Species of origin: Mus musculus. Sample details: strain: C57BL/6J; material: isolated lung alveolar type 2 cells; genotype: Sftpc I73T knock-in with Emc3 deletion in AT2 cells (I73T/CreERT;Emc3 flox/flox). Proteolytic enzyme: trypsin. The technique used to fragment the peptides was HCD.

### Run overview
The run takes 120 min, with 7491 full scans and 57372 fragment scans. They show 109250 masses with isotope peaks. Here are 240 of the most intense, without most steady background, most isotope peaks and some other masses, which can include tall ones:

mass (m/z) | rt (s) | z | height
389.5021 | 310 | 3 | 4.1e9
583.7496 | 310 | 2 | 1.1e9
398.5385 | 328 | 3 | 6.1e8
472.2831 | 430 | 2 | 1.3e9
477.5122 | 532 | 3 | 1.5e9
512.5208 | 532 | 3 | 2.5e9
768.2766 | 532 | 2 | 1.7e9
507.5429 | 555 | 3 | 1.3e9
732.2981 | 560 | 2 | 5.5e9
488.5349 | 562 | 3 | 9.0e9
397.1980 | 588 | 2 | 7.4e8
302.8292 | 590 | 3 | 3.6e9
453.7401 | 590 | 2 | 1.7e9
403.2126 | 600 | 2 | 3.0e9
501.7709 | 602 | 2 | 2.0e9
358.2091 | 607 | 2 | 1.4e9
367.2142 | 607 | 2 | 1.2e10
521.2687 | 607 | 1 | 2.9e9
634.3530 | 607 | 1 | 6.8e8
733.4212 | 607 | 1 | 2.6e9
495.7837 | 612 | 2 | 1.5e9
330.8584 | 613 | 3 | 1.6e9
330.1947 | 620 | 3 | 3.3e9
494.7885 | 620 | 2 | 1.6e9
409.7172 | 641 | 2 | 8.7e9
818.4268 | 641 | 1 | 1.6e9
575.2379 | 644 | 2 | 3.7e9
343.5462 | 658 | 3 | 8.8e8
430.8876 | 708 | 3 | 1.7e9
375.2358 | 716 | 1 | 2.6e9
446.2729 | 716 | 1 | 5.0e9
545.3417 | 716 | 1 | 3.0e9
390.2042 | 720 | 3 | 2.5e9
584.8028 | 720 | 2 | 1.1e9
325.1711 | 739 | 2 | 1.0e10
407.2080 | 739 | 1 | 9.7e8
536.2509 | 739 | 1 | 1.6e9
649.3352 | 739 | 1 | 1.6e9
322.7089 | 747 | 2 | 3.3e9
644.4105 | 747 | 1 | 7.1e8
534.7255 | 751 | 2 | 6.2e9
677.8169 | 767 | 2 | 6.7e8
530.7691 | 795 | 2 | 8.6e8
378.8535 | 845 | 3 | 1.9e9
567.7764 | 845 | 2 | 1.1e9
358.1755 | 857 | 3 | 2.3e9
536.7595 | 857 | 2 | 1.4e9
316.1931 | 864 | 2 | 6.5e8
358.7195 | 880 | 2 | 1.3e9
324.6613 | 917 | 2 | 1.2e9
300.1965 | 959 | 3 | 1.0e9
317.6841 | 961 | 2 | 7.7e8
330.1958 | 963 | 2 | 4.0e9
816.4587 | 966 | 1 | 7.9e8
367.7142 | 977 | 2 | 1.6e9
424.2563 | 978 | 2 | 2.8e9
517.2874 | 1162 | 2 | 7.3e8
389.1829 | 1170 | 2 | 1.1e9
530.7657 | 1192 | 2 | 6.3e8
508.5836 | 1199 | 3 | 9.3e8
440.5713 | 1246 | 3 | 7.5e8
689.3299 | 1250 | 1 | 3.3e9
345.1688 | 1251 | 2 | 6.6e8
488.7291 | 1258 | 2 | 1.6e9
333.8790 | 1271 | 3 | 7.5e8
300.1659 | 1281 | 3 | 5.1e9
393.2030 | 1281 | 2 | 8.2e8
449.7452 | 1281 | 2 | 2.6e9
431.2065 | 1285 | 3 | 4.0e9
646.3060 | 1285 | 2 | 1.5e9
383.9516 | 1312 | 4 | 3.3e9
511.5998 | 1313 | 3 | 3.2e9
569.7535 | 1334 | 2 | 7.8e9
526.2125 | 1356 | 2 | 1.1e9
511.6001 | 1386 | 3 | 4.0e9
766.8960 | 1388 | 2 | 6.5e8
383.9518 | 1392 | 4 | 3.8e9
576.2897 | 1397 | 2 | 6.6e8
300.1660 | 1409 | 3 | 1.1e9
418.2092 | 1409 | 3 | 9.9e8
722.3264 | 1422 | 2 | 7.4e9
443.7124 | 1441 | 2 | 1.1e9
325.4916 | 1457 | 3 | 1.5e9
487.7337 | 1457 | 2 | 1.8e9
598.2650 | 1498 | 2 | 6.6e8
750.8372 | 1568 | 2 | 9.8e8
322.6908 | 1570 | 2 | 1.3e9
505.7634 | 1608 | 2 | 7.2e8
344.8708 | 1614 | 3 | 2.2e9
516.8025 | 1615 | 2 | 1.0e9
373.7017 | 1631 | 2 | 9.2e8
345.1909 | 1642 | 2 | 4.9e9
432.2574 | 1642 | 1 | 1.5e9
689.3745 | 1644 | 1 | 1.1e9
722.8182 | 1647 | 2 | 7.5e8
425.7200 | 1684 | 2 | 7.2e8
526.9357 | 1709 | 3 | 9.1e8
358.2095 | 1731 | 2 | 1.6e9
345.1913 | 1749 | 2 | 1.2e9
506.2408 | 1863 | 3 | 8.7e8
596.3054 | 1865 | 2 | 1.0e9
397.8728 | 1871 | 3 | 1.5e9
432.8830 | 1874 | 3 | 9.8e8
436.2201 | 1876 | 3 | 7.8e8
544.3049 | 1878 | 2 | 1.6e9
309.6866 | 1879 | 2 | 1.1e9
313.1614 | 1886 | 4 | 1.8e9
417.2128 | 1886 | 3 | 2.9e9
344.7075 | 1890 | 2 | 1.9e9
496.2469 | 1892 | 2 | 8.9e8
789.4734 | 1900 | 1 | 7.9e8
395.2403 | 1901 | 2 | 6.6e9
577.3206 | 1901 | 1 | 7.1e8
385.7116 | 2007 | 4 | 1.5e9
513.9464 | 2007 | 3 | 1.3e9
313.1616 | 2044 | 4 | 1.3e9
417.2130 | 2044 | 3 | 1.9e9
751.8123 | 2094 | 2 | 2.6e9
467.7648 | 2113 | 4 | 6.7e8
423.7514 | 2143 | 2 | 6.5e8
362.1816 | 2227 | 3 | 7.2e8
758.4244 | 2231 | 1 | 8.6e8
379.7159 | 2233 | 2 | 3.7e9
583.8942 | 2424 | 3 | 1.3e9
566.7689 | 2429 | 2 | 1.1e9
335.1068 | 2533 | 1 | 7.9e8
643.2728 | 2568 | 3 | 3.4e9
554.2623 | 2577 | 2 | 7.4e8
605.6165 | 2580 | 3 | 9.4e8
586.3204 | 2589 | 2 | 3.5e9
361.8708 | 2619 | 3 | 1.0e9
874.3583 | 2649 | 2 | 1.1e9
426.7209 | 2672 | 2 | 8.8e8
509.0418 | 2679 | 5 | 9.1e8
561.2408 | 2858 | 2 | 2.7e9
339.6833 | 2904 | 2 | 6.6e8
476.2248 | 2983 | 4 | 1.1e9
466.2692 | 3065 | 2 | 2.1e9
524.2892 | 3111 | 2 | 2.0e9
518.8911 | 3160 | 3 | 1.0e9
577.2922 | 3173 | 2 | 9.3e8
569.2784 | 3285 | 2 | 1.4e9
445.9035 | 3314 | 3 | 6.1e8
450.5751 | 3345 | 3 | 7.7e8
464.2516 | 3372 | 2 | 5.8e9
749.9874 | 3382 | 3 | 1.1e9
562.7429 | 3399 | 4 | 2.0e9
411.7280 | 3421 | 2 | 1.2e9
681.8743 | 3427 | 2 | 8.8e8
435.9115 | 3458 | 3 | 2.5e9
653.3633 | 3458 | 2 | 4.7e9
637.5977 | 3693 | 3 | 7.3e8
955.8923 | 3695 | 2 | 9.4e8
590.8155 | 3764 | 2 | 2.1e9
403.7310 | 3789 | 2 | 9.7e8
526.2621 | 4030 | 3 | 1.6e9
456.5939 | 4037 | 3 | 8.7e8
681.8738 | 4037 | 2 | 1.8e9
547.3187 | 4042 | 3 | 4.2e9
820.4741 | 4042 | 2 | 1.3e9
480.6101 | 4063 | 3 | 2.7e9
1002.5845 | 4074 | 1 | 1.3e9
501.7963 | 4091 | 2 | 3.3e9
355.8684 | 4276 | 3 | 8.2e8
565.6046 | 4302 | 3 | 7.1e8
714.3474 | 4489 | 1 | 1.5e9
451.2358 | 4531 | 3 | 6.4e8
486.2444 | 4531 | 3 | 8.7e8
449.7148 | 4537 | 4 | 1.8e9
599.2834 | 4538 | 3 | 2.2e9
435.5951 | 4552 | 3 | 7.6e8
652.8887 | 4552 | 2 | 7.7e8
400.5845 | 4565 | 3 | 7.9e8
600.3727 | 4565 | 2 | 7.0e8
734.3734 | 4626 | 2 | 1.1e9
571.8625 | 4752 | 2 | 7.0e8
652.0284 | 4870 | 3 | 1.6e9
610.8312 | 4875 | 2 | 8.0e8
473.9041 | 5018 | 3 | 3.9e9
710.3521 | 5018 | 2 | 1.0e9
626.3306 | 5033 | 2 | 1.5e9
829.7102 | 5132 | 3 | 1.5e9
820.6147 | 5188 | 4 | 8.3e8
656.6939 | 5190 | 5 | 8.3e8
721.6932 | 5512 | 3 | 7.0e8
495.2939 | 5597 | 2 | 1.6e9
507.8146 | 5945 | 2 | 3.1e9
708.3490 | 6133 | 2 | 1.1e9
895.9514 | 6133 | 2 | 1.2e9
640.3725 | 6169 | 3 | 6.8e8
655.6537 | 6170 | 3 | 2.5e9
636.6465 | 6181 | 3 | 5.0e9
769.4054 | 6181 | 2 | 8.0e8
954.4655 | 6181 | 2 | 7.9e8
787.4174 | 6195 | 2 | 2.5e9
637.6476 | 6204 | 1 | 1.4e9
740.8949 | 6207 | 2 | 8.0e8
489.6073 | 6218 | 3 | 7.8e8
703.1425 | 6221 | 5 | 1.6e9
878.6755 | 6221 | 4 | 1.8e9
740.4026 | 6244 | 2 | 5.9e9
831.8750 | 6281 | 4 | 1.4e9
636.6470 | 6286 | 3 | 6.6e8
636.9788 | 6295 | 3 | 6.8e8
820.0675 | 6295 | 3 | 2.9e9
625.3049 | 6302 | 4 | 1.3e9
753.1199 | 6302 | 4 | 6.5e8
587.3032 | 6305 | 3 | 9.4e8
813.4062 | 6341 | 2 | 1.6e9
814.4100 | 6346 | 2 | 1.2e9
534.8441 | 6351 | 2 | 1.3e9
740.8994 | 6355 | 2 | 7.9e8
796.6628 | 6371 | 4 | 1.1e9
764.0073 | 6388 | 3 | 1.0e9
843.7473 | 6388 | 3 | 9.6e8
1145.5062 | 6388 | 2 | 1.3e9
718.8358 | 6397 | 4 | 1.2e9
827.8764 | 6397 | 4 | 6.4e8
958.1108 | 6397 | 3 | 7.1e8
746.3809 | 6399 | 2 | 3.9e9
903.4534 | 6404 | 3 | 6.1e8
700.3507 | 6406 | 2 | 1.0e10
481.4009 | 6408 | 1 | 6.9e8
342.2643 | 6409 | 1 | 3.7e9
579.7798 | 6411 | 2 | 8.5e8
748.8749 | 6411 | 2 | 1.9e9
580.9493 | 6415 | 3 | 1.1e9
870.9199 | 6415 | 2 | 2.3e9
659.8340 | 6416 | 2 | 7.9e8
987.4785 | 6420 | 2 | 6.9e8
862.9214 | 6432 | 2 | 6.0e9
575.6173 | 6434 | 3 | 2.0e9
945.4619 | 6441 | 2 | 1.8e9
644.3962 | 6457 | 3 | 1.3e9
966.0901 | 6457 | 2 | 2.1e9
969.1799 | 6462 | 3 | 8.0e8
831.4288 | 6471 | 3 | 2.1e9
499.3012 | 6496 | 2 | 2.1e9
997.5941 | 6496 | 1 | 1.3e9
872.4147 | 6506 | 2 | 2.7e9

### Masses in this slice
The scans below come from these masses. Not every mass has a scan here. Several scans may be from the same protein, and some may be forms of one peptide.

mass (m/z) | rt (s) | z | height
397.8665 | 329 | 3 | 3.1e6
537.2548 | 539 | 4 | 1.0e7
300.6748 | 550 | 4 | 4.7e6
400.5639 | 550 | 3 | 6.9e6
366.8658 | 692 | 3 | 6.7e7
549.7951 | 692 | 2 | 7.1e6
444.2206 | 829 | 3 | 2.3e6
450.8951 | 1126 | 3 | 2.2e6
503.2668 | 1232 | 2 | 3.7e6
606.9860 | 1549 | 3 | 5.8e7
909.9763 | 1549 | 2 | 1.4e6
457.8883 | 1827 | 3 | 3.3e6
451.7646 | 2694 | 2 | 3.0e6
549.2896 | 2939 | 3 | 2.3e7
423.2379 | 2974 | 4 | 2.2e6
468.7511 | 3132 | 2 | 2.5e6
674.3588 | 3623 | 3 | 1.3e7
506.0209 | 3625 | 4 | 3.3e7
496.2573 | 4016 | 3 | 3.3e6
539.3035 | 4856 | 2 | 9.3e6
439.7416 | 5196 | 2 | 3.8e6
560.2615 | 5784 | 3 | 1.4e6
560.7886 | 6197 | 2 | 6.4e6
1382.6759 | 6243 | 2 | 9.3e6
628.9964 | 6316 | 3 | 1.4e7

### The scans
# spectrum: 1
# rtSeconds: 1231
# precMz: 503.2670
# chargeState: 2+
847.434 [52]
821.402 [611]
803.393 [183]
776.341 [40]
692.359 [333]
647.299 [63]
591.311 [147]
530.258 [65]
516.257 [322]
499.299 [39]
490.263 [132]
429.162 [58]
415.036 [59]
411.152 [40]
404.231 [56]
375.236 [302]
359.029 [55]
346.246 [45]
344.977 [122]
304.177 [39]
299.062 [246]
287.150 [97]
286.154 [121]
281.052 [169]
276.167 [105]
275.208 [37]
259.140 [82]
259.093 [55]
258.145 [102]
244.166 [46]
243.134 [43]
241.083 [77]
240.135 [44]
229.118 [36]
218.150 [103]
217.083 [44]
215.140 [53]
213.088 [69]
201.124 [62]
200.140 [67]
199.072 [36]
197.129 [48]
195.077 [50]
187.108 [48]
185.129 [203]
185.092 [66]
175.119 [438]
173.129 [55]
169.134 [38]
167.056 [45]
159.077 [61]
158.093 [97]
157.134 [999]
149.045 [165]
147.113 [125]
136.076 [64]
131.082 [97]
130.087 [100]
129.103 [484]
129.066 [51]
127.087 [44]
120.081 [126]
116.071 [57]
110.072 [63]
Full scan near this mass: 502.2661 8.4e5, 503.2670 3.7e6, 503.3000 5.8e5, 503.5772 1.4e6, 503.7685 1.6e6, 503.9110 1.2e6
Potential peptides:
1) AIETTDVTR [99%]
Fragment ions: y1 (175.119); y2 (276.167); y3 (375.236); y4 (490.263); y5 (591.311); y6 (692.359); y7 (821.402); b2 (185.129); y1-NH3 (158.093); y2-NH3 (259.140); y5-H2O^2 (287.150); y7-H2O (803.393); a2 (157.134); int. VT-CO (173.129); int. TD-H2O (199.072); int. VT (201.124); int. IE-CO (215.140); int. TD (217.083); int. IE (243.134)

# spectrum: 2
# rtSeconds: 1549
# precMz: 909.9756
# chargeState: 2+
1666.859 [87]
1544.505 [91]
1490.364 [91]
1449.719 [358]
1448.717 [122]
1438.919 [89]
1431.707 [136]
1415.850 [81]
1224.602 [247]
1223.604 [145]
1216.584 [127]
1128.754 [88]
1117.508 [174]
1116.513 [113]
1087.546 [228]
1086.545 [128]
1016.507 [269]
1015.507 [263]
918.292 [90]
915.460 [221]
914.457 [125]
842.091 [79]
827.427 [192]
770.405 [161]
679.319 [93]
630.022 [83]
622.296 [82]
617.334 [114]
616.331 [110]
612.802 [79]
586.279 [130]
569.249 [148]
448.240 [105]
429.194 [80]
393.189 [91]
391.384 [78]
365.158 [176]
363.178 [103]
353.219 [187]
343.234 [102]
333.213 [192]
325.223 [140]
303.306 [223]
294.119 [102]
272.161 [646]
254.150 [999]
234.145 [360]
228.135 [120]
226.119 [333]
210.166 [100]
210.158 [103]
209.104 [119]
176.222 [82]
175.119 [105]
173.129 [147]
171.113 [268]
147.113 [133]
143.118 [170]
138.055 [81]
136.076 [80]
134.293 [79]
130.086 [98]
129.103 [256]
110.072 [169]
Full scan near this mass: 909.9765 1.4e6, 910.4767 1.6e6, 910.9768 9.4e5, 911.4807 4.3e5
Potential peptides:
1) VATVPQHATSGPGPADVSK [99%]
Fragment ions: y1 (147.113); y2 (234.145); y3 (333.213); y4 (448.240); y6 (616.331); y8 (770.405); y9 (827.427); y10 (914.457); y11 (1015.507); y12 (1086.545); y13 (1223.604); y15 (1448.717); b2 (171.113); b3 (272.161); y1-H2O (129.103); y1-NH3 (130.086); b3-H2O (254.150); b4-H2O (353.219); a2 (143.118); int. HA (209.104); int. PQ (226.119); int. PQH (363.178); int. PQHATS (622.296); imm H (110.072); y11 iso1 (1016.507)

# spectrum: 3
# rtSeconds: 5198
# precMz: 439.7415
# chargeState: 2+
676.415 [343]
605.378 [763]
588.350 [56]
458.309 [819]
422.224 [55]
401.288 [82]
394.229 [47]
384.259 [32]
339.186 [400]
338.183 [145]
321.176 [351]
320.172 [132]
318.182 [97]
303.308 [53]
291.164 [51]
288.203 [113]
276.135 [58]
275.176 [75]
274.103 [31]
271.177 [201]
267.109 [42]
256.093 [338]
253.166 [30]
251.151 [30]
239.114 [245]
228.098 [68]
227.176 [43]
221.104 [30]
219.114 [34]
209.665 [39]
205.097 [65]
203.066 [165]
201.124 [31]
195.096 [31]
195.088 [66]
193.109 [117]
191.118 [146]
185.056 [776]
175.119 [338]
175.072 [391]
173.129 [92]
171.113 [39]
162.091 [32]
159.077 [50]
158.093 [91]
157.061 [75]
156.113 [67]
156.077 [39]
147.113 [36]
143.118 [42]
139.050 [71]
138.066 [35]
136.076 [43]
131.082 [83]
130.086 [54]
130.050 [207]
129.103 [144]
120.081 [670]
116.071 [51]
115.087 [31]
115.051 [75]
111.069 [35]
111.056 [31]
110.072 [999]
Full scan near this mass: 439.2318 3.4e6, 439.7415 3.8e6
Potential peptides:
1) DSAFGLLR [99%]
Fragment ions: y1 (175.119); y2 (288.203); y3 (401.288); y4 (458.309); y5 (605.378); y6 (676.415); b2 (203.066); b3 (274.103); y1-NH3 (158.093); y2-NH3 (271.177); y3-NH3 (384.259); y5-NH3 (588.350); b2-H2O (185.056); b3-H2O (256.093); a2 (175.072); int. SA-CO (131.082); int. GL-CO (143.118); int. SA (159.077); int. GL (171.113); int. AF-CO (191.118); int. FG (205.097); int. AF (219.114); int. LL (227.176); int. AFG (276.135); int. FGL (318.182); imm F (120.081)

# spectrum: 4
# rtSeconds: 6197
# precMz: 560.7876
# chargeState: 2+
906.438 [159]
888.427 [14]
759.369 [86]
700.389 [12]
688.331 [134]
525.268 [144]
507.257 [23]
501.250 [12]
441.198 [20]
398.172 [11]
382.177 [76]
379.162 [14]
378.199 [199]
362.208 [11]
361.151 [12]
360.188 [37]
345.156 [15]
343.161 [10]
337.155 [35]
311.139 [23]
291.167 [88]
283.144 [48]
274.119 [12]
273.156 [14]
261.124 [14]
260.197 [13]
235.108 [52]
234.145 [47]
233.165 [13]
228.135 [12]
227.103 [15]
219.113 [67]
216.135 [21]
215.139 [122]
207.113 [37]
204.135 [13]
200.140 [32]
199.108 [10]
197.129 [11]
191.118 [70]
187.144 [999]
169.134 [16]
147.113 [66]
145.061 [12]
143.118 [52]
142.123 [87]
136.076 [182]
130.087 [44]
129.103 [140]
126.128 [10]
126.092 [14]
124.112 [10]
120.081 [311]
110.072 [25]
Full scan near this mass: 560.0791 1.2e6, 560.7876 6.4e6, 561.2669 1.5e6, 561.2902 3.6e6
Potential peptides:
1) TIFAYFSGSK [99%]
Fragment ions: y1 (147.113); y2 (234.145); y3 (291.167); y4 (378.199); y5 (525.268); y6 (688.331); y7 (759.369); y8 (906.438); b2 (215.139); b3 (362.208); y1-H2O (129.103); y1-NH3 (130.087); y2-H2O (216.135); y3-H2O (273.156); y4-H2O (360.188); y5-H2O (507.257); y8-H2O (888.427); b2-H2O (197.129); a2 (187.144); int. SG (145.061); int. FA-CO (191.118); int. AY-CO (207.113); int. FA (219.113); int. AY (235.108); int. YF-CO (283.144); int. YF (311.139); int. FSGS (379.162); int. FAY (382.177); int. YFS (398.172); imm F (120.081); imm Y (136.076)

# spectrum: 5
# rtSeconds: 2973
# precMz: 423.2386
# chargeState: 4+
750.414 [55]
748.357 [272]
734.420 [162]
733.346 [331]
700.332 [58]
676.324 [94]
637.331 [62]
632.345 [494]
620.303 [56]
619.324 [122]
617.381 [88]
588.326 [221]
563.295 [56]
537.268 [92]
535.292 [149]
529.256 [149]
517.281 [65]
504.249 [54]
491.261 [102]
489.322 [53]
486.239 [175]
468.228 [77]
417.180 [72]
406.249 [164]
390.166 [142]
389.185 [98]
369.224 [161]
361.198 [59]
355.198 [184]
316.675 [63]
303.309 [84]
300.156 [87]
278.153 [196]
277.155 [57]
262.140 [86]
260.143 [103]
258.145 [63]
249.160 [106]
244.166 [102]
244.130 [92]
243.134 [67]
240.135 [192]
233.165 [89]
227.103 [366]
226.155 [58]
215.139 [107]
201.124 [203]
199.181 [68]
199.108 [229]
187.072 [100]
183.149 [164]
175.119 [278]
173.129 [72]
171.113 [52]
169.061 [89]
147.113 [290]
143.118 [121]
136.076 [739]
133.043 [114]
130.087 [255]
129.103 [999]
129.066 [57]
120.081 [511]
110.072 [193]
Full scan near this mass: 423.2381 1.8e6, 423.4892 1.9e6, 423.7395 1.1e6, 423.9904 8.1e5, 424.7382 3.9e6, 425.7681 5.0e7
Potential peptides:
1) KKPEYLEGLPEKMK [90%]
Fragment ions: y1 (147.113); y2 (278.153); y3 (406.249); y4 (535.292); y5 (632.345); y5^2 (316.675); b2^2 (129.103); y1-NH3 (130.087); y2-H2O (260.143); y4-H2O (517.281); int. LEG (300.156); int. KPE (355.198); int. EKM (389.185); int. PEY (390.166); int. PEKM (486.239); imm Y (136.076)

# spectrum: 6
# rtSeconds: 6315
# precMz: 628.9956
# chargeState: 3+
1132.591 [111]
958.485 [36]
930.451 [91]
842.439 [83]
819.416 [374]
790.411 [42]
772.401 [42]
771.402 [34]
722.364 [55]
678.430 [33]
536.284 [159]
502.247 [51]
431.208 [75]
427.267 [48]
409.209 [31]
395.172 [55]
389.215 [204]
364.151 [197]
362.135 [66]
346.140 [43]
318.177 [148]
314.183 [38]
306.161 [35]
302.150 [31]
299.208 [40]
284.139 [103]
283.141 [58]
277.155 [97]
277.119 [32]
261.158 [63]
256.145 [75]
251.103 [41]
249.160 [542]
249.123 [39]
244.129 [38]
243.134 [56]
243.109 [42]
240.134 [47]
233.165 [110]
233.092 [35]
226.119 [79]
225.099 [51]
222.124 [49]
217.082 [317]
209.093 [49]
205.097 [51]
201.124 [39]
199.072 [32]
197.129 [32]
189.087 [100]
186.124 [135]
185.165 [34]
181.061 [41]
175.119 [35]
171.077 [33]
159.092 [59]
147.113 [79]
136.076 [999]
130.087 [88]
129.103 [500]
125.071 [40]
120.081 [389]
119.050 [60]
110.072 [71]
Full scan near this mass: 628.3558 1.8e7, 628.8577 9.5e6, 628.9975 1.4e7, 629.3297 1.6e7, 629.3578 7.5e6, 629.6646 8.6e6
Potential peptides:
1) LYSEFLGKQPWFAGNK [99%]
Fragment ions: y1 (147.113); y2 (261.158); y3 (318.177); y4 (389.215); y5 (536.284); y6 (722.364); y7 (819.416); y10 (1132.591); b2 (277.155); y1-H2O (129.103); y1-NH3 (130.087); y2-NH3 (244.129); y8-NH3 (930.451); a2 (249.160); int. GK (186.124); int. SE-CO (189.087); int. SE-H2O (199.072); int. SE (217.082); int. QP (226.119); int. YS-H2O (233.092); int. AGN (243.109); int. EF-CO (249.123); int. YS (251.103); int. PW-CO (256.145); int. EF (277.119); int. PW (284.139); int. LGK (299.208); int. GKQ (314.183); int. SEF-H2O (346.140); int. SEF (364.151); int. LGKQ (427.267); int. PWF (431.208); int. PWFA (502.247); imm F (120.081); imm Y (136.076); imm W (159.092)

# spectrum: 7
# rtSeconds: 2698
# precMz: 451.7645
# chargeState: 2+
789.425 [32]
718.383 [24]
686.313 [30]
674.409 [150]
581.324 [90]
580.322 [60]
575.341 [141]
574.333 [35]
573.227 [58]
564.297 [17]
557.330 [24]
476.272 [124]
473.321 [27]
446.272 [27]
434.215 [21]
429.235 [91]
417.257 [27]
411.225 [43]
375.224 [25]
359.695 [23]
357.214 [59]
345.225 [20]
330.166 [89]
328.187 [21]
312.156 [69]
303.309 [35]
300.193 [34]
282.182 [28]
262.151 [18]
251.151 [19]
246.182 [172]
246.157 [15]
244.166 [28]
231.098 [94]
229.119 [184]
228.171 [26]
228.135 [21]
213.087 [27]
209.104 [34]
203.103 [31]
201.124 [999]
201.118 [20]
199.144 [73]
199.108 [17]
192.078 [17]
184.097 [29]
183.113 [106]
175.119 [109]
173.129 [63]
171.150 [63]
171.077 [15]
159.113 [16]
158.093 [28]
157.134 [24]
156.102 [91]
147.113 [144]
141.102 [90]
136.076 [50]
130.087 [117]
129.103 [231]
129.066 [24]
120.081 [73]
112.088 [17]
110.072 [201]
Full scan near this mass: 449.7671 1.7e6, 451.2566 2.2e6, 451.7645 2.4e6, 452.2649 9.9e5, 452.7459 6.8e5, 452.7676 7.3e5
Potential peptides:
1) DIVVTEVK [99%]
Fragment ions: y1 (147.113); y2 (246.182); y3 (375.224); y4 (476.272); y5 (575.341); y6 (674.409); b2 (229.119); b3 (328.187); y1-H2O (129.103); y1-NH3 (130.087); y2-H2O (228.171); y3-H2O (357.214); y5-H2O (557.330); a2 (201.124); a3 (300.193); int. VV-CO (171.150); int. VV (199.144); int. TE-CO (203.103); int. TE-H2O (213.087); int. TE (231.098); int. VTE-H2O (312.156); int. VTE (330.166); int. VVTE (429.235)

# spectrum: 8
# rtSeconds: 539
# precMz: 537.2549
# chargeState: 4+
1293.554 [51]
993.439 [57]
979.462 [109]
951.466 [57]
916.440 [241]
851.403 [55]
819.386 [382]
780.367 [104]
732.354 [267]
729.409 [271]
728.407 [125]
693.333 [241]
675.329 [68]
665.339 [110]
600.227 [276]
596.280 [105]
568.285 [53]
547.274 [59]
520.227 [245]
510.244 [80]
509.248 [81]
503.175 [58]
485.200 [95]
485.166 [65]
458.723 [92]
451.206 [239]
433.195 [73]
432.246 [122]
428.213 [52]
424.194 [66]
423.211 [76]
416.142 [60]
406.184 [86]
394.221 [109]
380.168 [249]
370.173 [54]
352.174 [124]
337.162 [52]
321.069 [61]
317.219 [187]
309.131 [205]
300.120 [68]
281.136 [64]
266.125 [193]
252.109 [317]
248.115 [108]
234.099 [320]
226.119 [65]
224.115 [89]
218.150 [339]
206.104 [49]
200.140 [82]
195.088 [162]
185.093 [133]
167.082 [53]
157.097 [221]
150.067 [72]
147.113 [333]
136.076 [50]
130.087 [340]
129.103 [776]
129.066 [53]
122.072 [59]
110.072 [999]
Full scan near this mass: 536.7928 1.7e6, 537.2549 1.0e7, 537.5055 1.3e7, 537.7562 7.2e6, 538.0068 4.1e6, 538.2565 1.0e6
Potential peptides:
1) GGHGAASPSDKGAHPSGGADDVAK [99%]
Fragment ions: y1 (147.113); y2 (218.150); y3 (317.219); y4 (432.246); y5 (547.274); y7 (675.329); y8 (732.354); y9 (819.386); y10 (916.440); y10^2 (458.723); b3 (252.109); b4 (309.131); b5 (380.168); b6 (451.206); y1-H2O (129.103); y1-NH3 (130.087); y2-H2O (200.140); b3-H2O (234.099); b6-H2O (433.195); b7-H2O (520.227); a3 (224.115); a4 (281.136); a5 (352.174); a6 (423.211); int. GA (129.066); int. SP-CO (157.097); int. SP-H2O (167.082); int. SP (185.093); int. GH (195.088); int. HGA (266.125); int. PSD (300.120); int. HGAA (337.162); int. PSGGA (370.173); int. KGAH (394.221); int. PSDK (428.213); int. PSGGAD (485.200); imm H (110.072)

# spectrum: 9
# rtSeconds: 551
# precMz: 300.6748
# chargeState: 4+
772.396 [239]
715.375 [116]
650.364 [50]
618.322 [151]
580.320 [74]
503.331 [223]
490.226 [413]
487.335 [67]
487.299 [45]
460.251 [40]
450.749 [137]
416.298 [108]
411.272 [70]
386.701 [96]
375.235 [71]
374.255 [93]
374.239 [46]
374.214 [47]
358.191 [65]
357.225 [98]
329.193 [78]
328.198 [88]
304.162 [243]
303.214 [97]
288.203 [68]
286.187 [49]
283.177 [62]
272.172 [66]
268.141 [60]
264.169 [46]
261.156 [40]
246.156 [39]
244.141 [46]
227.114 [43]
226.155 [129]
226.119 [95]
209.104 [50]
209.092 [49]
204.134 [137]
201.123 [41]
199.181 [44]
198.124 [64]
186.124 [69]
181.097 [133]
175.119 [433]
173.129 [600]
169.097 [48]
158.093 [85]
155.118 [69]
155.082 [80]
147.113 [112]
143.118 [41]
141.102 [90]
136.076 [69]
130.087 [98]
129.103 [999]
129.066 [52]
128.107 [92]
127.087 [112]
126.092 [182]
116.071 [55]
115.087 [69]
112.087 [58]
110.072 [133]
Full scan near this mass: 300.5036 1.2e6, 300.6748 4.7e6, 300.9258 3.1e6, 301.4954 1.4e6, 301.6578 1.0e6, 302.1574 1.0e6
Potential peptides:
1) VTVKGPKGEER [99%]
Fragment ions: y1 (175.119); y2 (304.162); y4 (490.226); y5 (618.322); y6 (715.375); y6^2 (358.191); y7 (772.396); y7^2 (386.701); y8^2 (450.749); b2 (201.123); y1-NH3 (158.093); b8-H2O^2 (375.235); a2 (173.129); int. KGP (283.177); int. KGPK (411.272); imm R-NH3 (112.087)

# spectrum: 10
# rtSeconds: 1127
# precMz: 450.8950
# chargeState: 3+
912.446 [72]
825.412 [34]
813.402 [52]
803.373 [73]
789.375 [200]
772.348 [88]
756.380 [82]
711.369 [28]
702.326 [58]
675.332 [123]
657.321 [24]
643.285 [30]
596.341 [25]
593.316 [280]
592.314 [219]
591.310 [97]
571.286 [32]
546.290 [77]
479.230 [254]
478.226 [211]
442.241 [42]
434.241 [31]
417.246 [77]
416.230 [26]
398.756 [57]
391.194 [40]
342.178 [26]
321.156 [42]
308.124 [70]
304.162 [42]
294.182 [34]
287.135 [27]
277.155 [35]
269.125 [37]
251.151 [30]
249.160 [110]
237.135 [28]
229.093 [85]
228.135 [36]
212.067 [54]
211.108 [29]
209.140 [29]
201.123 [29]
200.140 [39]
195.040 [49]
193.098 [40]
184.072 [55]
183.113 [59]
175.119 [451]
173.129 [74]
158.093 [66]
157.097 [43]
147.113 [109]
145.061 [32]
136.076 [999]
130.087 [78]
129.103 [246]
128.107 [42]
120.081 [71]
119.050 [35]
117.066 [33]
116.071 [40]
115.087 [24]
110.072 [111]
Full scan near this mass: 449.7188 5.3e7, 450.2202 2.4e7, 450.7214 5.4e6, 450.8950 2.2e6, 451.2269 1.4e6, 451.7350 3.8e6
Potential peptides:
1) NNLPSNDSSKFK [90%]
Fragment ions: y1 (147.113); y2 (294.182); y5 (596.341); y6 (711.369); y7 (825.412); y8 (912.446); b2 (229.093); b3 (342.178); y1-H2O (129.103); y1-NH3 (130.087); y2-NH3 (277.155); b2-NH3 (212.067); imm F (120.081)

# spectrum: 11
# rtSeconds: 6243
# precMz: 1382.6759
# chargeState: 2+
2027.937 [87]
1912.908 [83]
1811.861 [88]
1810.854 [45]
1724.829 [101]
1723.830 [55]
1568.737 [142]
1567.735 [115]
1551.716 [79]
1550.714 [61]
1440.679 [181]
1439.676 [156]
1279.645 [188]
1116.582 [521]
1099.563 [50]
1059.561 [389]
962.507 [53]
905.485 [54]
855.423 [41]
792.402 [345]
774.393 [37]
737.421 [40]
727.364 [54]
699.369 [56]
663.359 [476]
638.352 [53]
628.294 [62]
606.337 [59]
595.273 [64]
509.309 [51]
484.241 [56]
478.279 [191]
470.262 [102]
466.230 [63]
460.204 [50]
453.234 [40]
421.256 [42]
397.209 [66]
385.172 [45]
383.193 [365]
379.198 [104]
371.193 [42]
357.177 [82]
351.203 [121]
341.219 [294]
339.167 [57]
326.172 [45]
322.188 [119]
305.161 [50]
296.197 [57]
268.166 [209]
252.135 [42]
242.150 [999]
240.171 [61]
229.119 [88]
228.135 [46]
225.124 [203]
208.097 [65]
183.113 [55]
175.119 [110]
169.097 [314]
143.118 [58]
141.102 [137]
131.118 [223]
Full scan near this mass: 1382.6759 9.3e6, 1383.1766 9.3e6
Potential peptides:
1) LQVEPAVDTSGVQC(+57.02)YGPGIEGQGVFR picked at isotope +1 [80%]
2) LQVEPAVDTSGVQ(+0.98)C(+57.02)YGPGIEGQGVFR [5%]
The extra dalton could be deamidation or an isotope peak.
Fragment ions under the best match: y1 (175.119); y2 (322.188); y3 (421.256); y4 (478.279); y5 (606.337); y6 (663.359); y7 (792.402); y8 (905.485); y9 (962.507); y10 (1059.561); y11 (1116.582); y12 (1279.645); y13 (1439.676); y14 (1567.735); y16 (1723.830); y17 (1810.854); b2 (242.150); b3 (341.219); b4 (470.262); b6 (638.352); b7 (737.421); y2-NH3 (305.161); y7-H2O (774.393); y11-NH3 (1099.563); y14-NH3 (1550.714); b2-NH3 (225.124); b4-NH3 (453.234); int. PA-CO (141.102); int. PA (169.097); int. QV (228.135); int. VE (229.119); int. PAV (268.166); int. VEP (326.172); int. QVE-H2O (339.167); int. QVE (357.177); int. PAVD (383.193); int. VEPA (397.209); int. PAVDT (484.241); y13 iso1 (1440.679); y14-NH3 iso1 (1551.716); y14 iso1 (1568.737); y16 iso1 (1724.829); y17 iso1 (1811.861)

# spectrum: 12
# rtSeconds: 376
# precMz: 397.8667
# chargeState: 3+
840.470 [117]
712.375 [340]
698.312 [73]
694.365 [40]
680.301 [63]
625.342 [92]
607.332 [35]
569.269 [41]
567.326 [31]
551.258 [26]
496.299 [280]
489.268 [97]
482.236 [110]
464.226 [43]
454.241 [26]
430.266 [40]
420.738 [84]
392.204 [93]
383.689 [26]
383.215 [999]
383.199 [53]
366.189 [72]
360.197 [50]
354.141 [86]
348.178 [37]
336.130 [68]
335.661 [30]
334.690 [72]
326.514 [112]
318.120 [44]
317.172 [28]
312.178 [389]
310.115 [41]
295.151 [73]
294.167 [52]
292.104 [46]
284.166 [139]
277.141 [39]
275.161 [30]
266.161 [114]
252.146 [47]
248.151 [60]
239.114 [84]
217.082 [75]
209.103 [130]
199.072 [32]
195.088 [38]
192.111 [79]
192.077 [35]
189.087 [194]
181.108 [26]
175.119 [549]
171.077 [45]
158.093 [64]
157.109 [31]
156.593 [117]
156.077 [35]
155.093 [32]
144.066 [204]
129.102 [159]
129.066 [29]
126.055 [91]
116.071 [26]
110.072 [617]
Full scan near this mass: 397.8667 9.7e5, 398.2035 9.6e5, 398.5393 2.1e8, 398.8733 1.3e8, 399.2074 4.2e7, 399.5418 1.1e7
Potential peptides:
1) KGMFTDDLHK [55%]
Fragment ions: y2 (284.166); b4 (464.226); b6 (680.301); y1-H2O (129.102); y2-H2O (266.161); imm H (110.072)
Further peaks fit a co-eluting peptide: DTHKSEIAHR/3 at m/z 398.54, with y1 (175.119); b2 (217.082); y2 (312.178); b3 (354.141); y3 (383.215); b4 (482.236); y4 (496.299); b5 (569.269); y5 (625.342); b6 (698.312); y6 (712.375); y7 (840.470)

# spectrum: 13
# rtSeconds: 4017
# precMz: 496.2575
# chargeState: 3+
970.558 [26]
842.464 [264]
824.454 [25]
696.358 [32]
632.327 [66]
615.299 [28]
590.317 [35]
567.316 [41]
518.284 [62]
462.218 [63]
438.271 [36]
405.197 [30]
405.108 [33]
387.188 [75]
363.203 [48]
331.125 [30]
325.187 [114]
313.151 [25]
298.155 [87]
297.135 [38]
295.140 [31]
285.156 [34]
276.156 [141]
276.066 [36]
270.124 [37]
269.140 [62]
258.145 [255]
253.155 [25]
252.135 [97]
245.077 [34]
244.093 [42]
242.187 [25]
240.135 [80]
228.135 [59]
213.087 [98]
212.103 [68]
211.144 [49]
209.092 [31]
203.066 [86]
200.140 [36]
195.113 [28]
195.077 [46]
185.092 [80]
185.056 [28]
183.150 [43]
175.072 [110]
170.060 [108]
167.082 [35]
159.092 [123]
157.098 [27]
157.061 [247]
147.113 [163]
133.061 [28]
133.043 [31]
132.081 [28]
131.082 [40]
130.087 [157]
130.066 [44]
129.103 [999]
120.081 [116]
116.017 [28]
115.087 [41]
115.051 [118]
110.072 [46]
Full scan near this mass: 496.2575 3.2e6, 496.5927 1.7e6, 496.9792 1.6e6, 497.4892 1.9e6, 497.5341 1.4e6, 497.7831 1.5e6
Potential peptides:
1) SDQWKPLNLEEK [99%]
Fragment ions: y1 (147.113); y2 (276.156); y3 (405.197); y4 (518.284); y5 (632.327); y7 (842.464); y8 (970.558); b2 (203.066); b3 (331.125); y1-H2O (129.103); y1-NH3 (130.087); y2-H2O (258.145); y3-H2O (387.188); y5-NH3 (615.299); y7-H2O (824.454); b2-H2O (185.056); a2 (175.072); int. PLN (325.187); int. PLNL (438.271); int. PLNLE (567.316); int. PLNLEE (696.358); imm W (159.092)

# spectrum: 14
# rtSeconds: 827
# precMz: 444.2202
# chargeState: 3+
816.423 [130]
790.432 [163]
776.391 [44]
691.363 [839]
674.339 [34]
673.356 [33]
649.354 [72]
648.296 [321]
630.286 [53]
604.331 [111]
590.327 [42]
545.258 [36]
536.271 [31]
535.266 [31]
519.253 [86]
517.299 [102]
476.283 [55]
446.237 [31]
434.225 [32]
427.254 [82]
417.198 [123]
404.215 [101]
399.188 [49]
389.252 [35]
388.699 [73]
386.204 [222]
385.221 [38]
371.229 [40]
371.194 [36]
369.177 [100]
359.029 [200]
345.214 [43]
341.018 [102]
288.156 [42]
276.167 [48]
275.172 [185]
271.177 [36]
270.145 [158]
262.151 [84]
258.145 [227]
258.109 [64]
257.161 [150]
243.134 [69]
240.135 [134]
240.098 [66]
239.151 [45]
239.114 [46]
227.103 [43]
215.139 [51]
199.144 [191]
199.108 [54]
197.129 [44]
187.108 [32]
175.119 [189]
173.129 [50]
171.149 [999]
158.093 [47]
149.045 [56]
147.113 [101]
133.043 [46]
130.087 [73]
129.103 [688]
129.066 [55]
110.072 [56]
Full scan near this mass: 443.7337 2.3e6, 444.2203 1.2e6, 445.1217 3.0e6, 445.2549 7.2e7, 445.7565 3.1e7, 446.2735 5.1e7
Potential peptides:
1) C(+57.02)PEKPENSLTR [90%]
Fragment ions: y1 (175.119); y2 (276.167); y3 (389.252); y4 (476.283); y5 (590.327); y7 (816.423); y1-NH3 (158.093); a1 (133.043)

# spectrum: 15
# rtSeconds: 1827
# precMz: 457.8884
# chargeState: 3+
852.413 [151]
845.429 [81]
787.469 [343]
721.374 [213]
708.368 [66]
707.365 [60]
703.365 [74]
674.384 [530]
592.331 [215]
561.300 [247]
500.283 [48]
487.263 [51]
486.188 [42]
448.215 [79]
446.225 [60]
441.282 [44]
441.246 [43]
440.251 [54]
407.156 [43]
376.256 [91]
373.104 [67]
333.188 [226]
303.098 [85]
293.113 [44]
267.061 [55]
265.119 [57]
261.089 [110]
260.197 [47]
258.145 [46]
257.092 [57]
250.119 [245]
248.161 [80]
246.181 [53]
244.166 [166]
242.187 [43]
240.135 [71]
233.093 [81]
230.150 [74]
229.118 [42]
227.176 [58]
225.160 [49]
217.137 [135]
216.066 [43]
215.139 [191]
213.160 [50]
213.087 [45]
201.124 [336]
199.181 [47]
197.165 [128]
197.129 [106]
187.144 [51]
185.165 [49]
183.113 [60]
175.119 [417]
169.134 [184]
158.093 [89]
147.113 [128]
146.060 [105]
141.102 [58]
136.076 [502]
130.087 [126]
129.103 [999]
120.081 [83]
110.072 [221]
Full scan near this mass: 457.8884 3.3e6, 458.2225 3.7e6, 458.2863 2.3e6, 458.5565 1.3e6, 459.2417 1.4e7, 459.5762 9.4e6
Potential peptides:
1) NYELMESEKTK [99%]
Fragment ions: y1 (147.113); y2 (248.161); y3 (376.256); y5 (592.331); y6 (721.374); y7 (852.413); b3 (407.156); y1-H2O (129.103); y1-NH3 (130.087); y2-H2O (230.150); y6-H2O (703.365); b2-NH3 (261.089); a2 (250.119); int. SEKT (446.225); imm Y (136.076)
Further peaks fit a co-eluting peptide: KLILDSAR/2 at m/z 458.29, with y1 (175.119); b2 (242.187); y3 (333.188); y4 (448.215); y5 (561.300); y6 (674.384); y7 (787.469)

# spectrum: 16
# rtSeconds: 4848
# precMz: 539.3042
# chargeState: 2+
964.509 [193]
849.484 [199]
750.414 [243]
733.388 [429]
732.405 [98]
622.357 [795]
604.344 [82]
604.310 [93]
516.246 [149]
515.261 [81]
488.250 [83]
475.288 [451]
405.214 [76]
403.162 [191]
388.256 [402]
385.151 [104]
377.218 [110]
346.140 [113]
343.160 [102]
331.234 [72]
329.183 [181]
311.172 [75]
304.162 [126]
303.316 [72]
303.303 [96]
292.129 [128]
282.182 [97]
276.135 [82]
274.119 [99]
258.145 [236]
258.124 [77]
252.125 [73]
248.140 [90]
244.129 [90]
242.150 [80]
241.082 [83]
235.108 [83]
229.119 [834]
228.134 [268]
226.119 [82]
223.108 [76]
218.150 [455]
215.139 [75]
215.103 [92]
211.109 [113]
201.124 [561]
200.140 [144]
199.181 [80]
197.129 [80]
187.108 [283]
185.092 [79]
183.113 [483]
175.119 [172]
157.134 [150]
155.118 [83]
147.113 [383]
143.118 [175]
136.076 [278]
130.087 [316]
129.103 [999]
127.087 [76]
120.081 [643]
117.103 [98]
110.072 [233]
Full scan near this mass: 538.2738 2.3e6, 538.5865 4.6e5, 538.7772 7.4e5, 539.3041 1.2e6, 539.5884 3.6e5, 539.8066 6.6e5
Potential peptides:
1) LDVQFSGLAK [99%]
Fragment ions: y1 (147.113); y2 (218.150); y3 (331.234); y4 (388.256); y5 (475.288); y6 (622.357); y7 (750.414); y8 (849.484); y9 (964.509); b2 (229.119); y1-H2O (129.103); y1-NH3 (130.087); y2-H2O (200.140); y6-H2O (604.344); y7-H2O (732.405); y7-NH3 (733.388); b2-H2O (211.109); a2 (201.124); int. DV-CO (187.108); int. DV (215.103); int. VQ (228.134); int. FS (235.108); int. GLA (242.150); int. QF-CO (248.140); int. SGL (258.145); int. FSG-H2O (274.119); int. QF (276.135); int. FSG (292.129); int. SGLA (329.183); int. DVQ (343.160); int. FSGL (405.214); imm F (120.081)

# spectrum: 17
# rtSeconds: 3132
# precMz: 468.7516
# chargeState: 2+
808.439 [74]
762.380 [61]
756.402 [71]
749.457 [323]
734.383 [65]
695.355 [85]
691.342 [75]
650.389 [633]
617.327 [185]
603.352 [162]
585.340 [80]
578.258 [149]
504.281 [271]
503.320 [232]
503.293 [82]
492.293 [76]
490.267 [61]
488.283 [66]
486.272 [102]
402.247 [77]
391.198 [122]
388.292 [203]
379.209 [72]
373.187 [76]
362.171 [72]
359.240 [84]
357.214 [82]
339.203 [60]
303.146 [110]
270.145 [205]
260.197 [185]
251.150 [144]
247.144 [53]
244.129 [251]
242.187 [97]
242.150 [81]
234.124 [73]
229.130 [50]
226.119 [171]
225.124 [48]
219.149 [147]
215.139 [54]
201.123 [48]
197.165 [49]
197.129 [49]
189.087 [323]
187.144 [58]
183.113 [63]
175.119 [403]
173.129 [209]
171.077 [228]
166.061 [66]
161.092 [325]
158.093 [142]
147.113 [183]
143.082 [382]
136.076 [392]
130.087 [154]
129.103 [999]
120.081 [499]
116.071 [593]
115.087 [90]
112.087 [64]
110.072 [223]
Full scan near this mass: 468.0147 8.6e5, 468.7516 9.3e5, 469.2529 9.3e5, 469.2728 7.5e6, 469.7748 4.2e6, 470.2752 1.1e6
Potential peptides:
1) RYEEIAR [90%]
2) YREEIAR [5%]
These differ by one swap of neighbours.
Fragment ions under the best match: y1 (175.119); y3 (359.240); y4 (488.283); y5 (617.327); b4 (578.258); b5 (691.342); b6 (762.380); y1-NH3 (158.093); y2-NH3 (229.130); b2-NH3 (303.146); a6 (734.383); imm R-NH3 (112.087); imm Y (136.076)

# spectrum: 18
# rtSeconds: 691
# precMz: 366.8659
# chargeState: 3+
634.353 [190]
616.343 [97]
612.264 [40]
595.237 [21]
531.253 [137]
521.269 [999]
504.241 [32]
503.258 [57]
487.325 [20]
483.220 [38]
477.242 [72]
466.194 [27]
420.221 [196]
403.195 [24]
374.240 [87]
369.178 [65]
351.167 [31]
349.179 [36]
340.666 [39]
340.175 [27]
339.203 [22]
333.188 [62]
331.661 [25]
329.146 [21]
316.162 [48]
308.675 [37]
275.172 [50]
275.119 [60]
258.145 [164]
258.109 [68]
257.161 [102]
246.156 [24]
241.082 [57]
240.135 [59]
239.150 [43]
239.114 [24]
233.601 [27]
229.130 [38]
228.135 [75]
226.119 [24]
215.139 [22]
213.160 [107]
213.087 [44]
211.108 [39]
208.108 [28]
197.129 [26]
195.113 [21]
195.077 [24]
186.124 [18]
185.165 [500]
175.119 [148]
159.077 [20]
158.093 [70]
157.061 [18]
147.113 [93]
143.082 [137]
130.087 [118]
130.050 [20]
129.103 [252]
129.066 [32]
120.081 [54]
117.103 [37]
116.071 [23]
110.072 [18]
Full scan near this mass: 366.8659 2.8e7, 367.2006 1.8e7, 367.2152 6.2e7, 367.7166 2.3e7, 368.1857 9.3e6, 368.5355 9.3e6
Potential peptides:
1) QPQEEIVQK [99%]
Fragment ions: y1 (147.113); y2 (275.172); y3 (374.240); y4 (487.325); b2 (226.119); b4 (483.220); b5 (612.264); y1-H2O (129.103); y1-NH3 (130.087); y2-H2O (257.161); y2-NH3 (258.145); b2-H2O (208.108); b4-NH3 (466.194); b5-NH3 (595.237)

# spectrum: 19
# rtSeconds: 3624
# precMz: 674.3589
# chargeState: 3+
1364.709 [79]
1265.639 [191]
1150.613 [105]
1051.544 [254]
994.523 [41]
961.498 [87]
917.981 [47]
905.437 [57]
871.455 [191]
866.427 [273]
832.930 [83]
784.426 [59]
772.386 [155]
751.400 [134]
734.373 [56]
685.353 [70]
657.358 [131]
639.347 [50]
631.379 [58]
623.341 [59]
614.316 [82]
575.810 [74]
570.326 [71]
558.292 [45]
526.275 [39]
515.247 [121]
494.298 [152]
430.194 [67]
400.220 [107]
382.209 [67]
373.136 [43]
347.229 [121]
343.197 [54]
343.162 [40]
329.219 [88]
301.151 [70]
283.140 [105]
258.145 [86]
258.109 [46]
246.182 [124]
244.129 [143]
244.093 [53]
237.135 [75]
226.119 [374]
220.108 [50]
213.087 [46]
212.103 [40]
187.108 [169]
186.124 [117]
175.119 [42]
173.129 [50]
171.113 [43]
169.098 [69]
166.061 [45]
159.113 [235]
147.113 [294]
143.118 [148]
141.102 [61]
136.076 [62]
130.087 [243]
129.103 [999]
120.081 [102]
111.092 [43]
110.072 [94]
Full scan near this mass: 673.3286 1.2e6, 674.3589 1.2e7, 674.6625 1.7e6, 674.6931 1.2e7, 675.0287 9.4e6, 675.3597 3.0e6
Potential peptides:
1) VSGLGDKVDVGKDQEFTVK [99%]
Fragment ions: y1 (147.113); y2 (246.182); y3 (347.229); y4 (494.298); y5 (623.341); y6 (751.400); y7 (866.427); y8 (994.523); y9 (1051.544); y9^2 (526.275); y10 (1150.613); y10^2 (575.810); y11 (1265.639); y12 (1364.709); y15^2 (832.930); y17^2 (917.981); y18^2 (961.498); b2 (187.108); b3 (244.129); b7 (657.358); b9 (871.455); y1-H2O (129.103); y1-NH3 (130.087); y3-H2O (329.219); y6-NH3 (734.373); b2-H2O (169.098); b3-H2O (226.119); b7-H2O (639.347); a2 (159.113); int. GL-CO (143.118); int. GL (171.113); int. GK (186.124); int. DQ (244.093); int. QE (258.109); int. SGL (258.145); int. GDK (301.151); int. GLGD (343.162); int. DKV (343.197); int. DQE (373.136); int. GDKV (400.220); imm F (120.081)

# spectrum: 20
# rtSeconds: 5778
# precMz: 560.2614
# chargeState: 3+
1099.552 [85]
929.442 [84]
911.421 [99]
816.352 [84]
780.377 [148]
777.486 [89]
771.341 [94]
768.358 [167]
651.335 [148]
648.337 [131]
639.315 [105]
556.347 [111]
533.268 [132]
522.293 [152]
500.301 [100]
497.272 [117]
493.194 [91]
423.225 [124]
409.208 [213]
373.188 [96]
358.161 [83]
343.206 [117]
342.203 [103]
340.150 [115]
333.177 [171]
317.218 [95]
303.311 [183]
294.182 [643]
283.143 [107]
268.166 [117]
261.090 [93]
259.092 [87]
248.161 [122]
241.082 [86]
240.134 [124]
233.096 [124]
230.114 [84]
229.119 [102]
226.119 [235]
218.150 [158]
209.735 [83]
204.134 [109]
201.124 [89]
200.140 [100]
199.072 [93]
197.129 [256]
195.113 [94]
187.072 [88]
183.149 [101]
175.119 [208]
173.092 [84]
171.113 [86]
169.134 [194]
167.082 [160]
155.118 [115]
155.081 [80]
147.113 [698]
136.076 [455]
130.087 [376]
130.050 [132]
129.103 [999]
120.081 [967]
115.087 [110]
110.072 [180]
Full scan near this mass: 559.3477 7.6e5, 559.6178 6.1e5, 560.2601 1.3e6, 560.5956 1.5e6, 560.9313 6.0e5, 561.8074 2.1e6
Potential peptides:
1) KFYEAEMEELDFK [99%]
Fragment ions: y1 (147.113); y2 (294.182); y3 (409.208); y4 (522.293); y5 (651.335); y6 (780.377); y7 (911.421); b5 (639.315); b6 (768.358); y1-H2O (129.103); y1-NH3 (130.087); int. ELD-H2O (340.150); int. ELD (358.161); int. YEAE (493.194); imm F (120.081); imm Y (136.076)

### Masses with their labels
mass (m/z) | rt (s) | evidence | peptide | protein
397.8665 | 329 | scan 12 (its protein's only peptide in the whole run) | KGMFTDDLHK (uncertain) | Wnk3, if the peptide is right (rests on one peptide)
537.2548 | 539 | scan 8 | GGHGAASPSDKGAHPSGGADDVAK | Ckap4
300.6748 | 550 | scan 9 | VTVKGPKGEER | Flna
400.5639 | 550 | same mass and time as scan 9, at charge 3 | VTVKGPKGEER | Flna
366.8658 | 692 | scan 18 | QPQEEIVQK | Ecm1
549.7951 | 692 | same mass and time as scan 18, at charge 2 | QPQEEIVQK | Ecm1
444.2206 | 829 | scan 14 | C(+57.02)PEKPENSLTR | Inpp5b
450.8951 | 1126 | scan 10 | NNLPSNDSSKFK | Ubtf
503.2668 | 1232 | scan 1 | AIETTDVTR | Usp47
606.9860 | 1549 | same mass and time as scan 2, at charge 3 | VATVPQHATSGPGPADVSK | Flna
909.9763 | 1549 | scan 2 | VATVPQHATSGPGPADVSK | Flna
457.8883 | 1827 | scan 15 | NYELMESEKTK | Erlin2
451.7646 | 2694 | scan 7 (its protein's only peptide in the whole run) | DIVVTEVK | Mocs1 (rests on one peptide)
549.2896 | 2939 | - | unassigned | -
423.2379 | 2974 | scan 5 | KKPEYLEGLPEKMK | Gstm2
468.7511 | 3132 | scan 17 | RYEEIAR | -
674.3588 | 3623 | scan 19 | VSGLGDKVDVGKDQEFTVK | Flna
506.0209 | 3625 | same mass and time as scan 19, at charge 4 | VSGLGDKVDVGKDQEFTVK | Flna
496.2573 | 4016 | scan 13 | SDQWKPLNLEEK | Eif4g1
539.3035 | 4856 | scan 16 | LDVQFSGLAK | Flna
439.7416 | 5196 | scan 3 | DSAFGLLR | Tf
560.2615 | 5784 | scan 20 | KFYEAEMEELDFK | Serpinb6b
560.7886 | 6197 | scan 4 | TIFAYFSGSK | Txndc17
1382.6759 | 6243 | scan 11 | LQVEPAVDTSGVQC(+57.02)YGPGIEGQGVFR picked at isotope +1 (uncertain) | Flna
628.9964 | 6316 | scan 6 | LYSEFLGKQPWFAGNK | Gstm2

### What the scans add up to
- Scans 2, 9, 11, 16 and 19: 5 peptides of Filamin-A (Flna, Q8BTM8). These scans cover residues 517-527, 907-916, 976-994, 1247-1272 and 2541-2559 of its 2647 residues.
- Scans 5 and 6: 2 peptides of Glutathione S-transferase Mu 2 (Gstm2, P15626). These scans cover residues 123-152 of its 218 residues.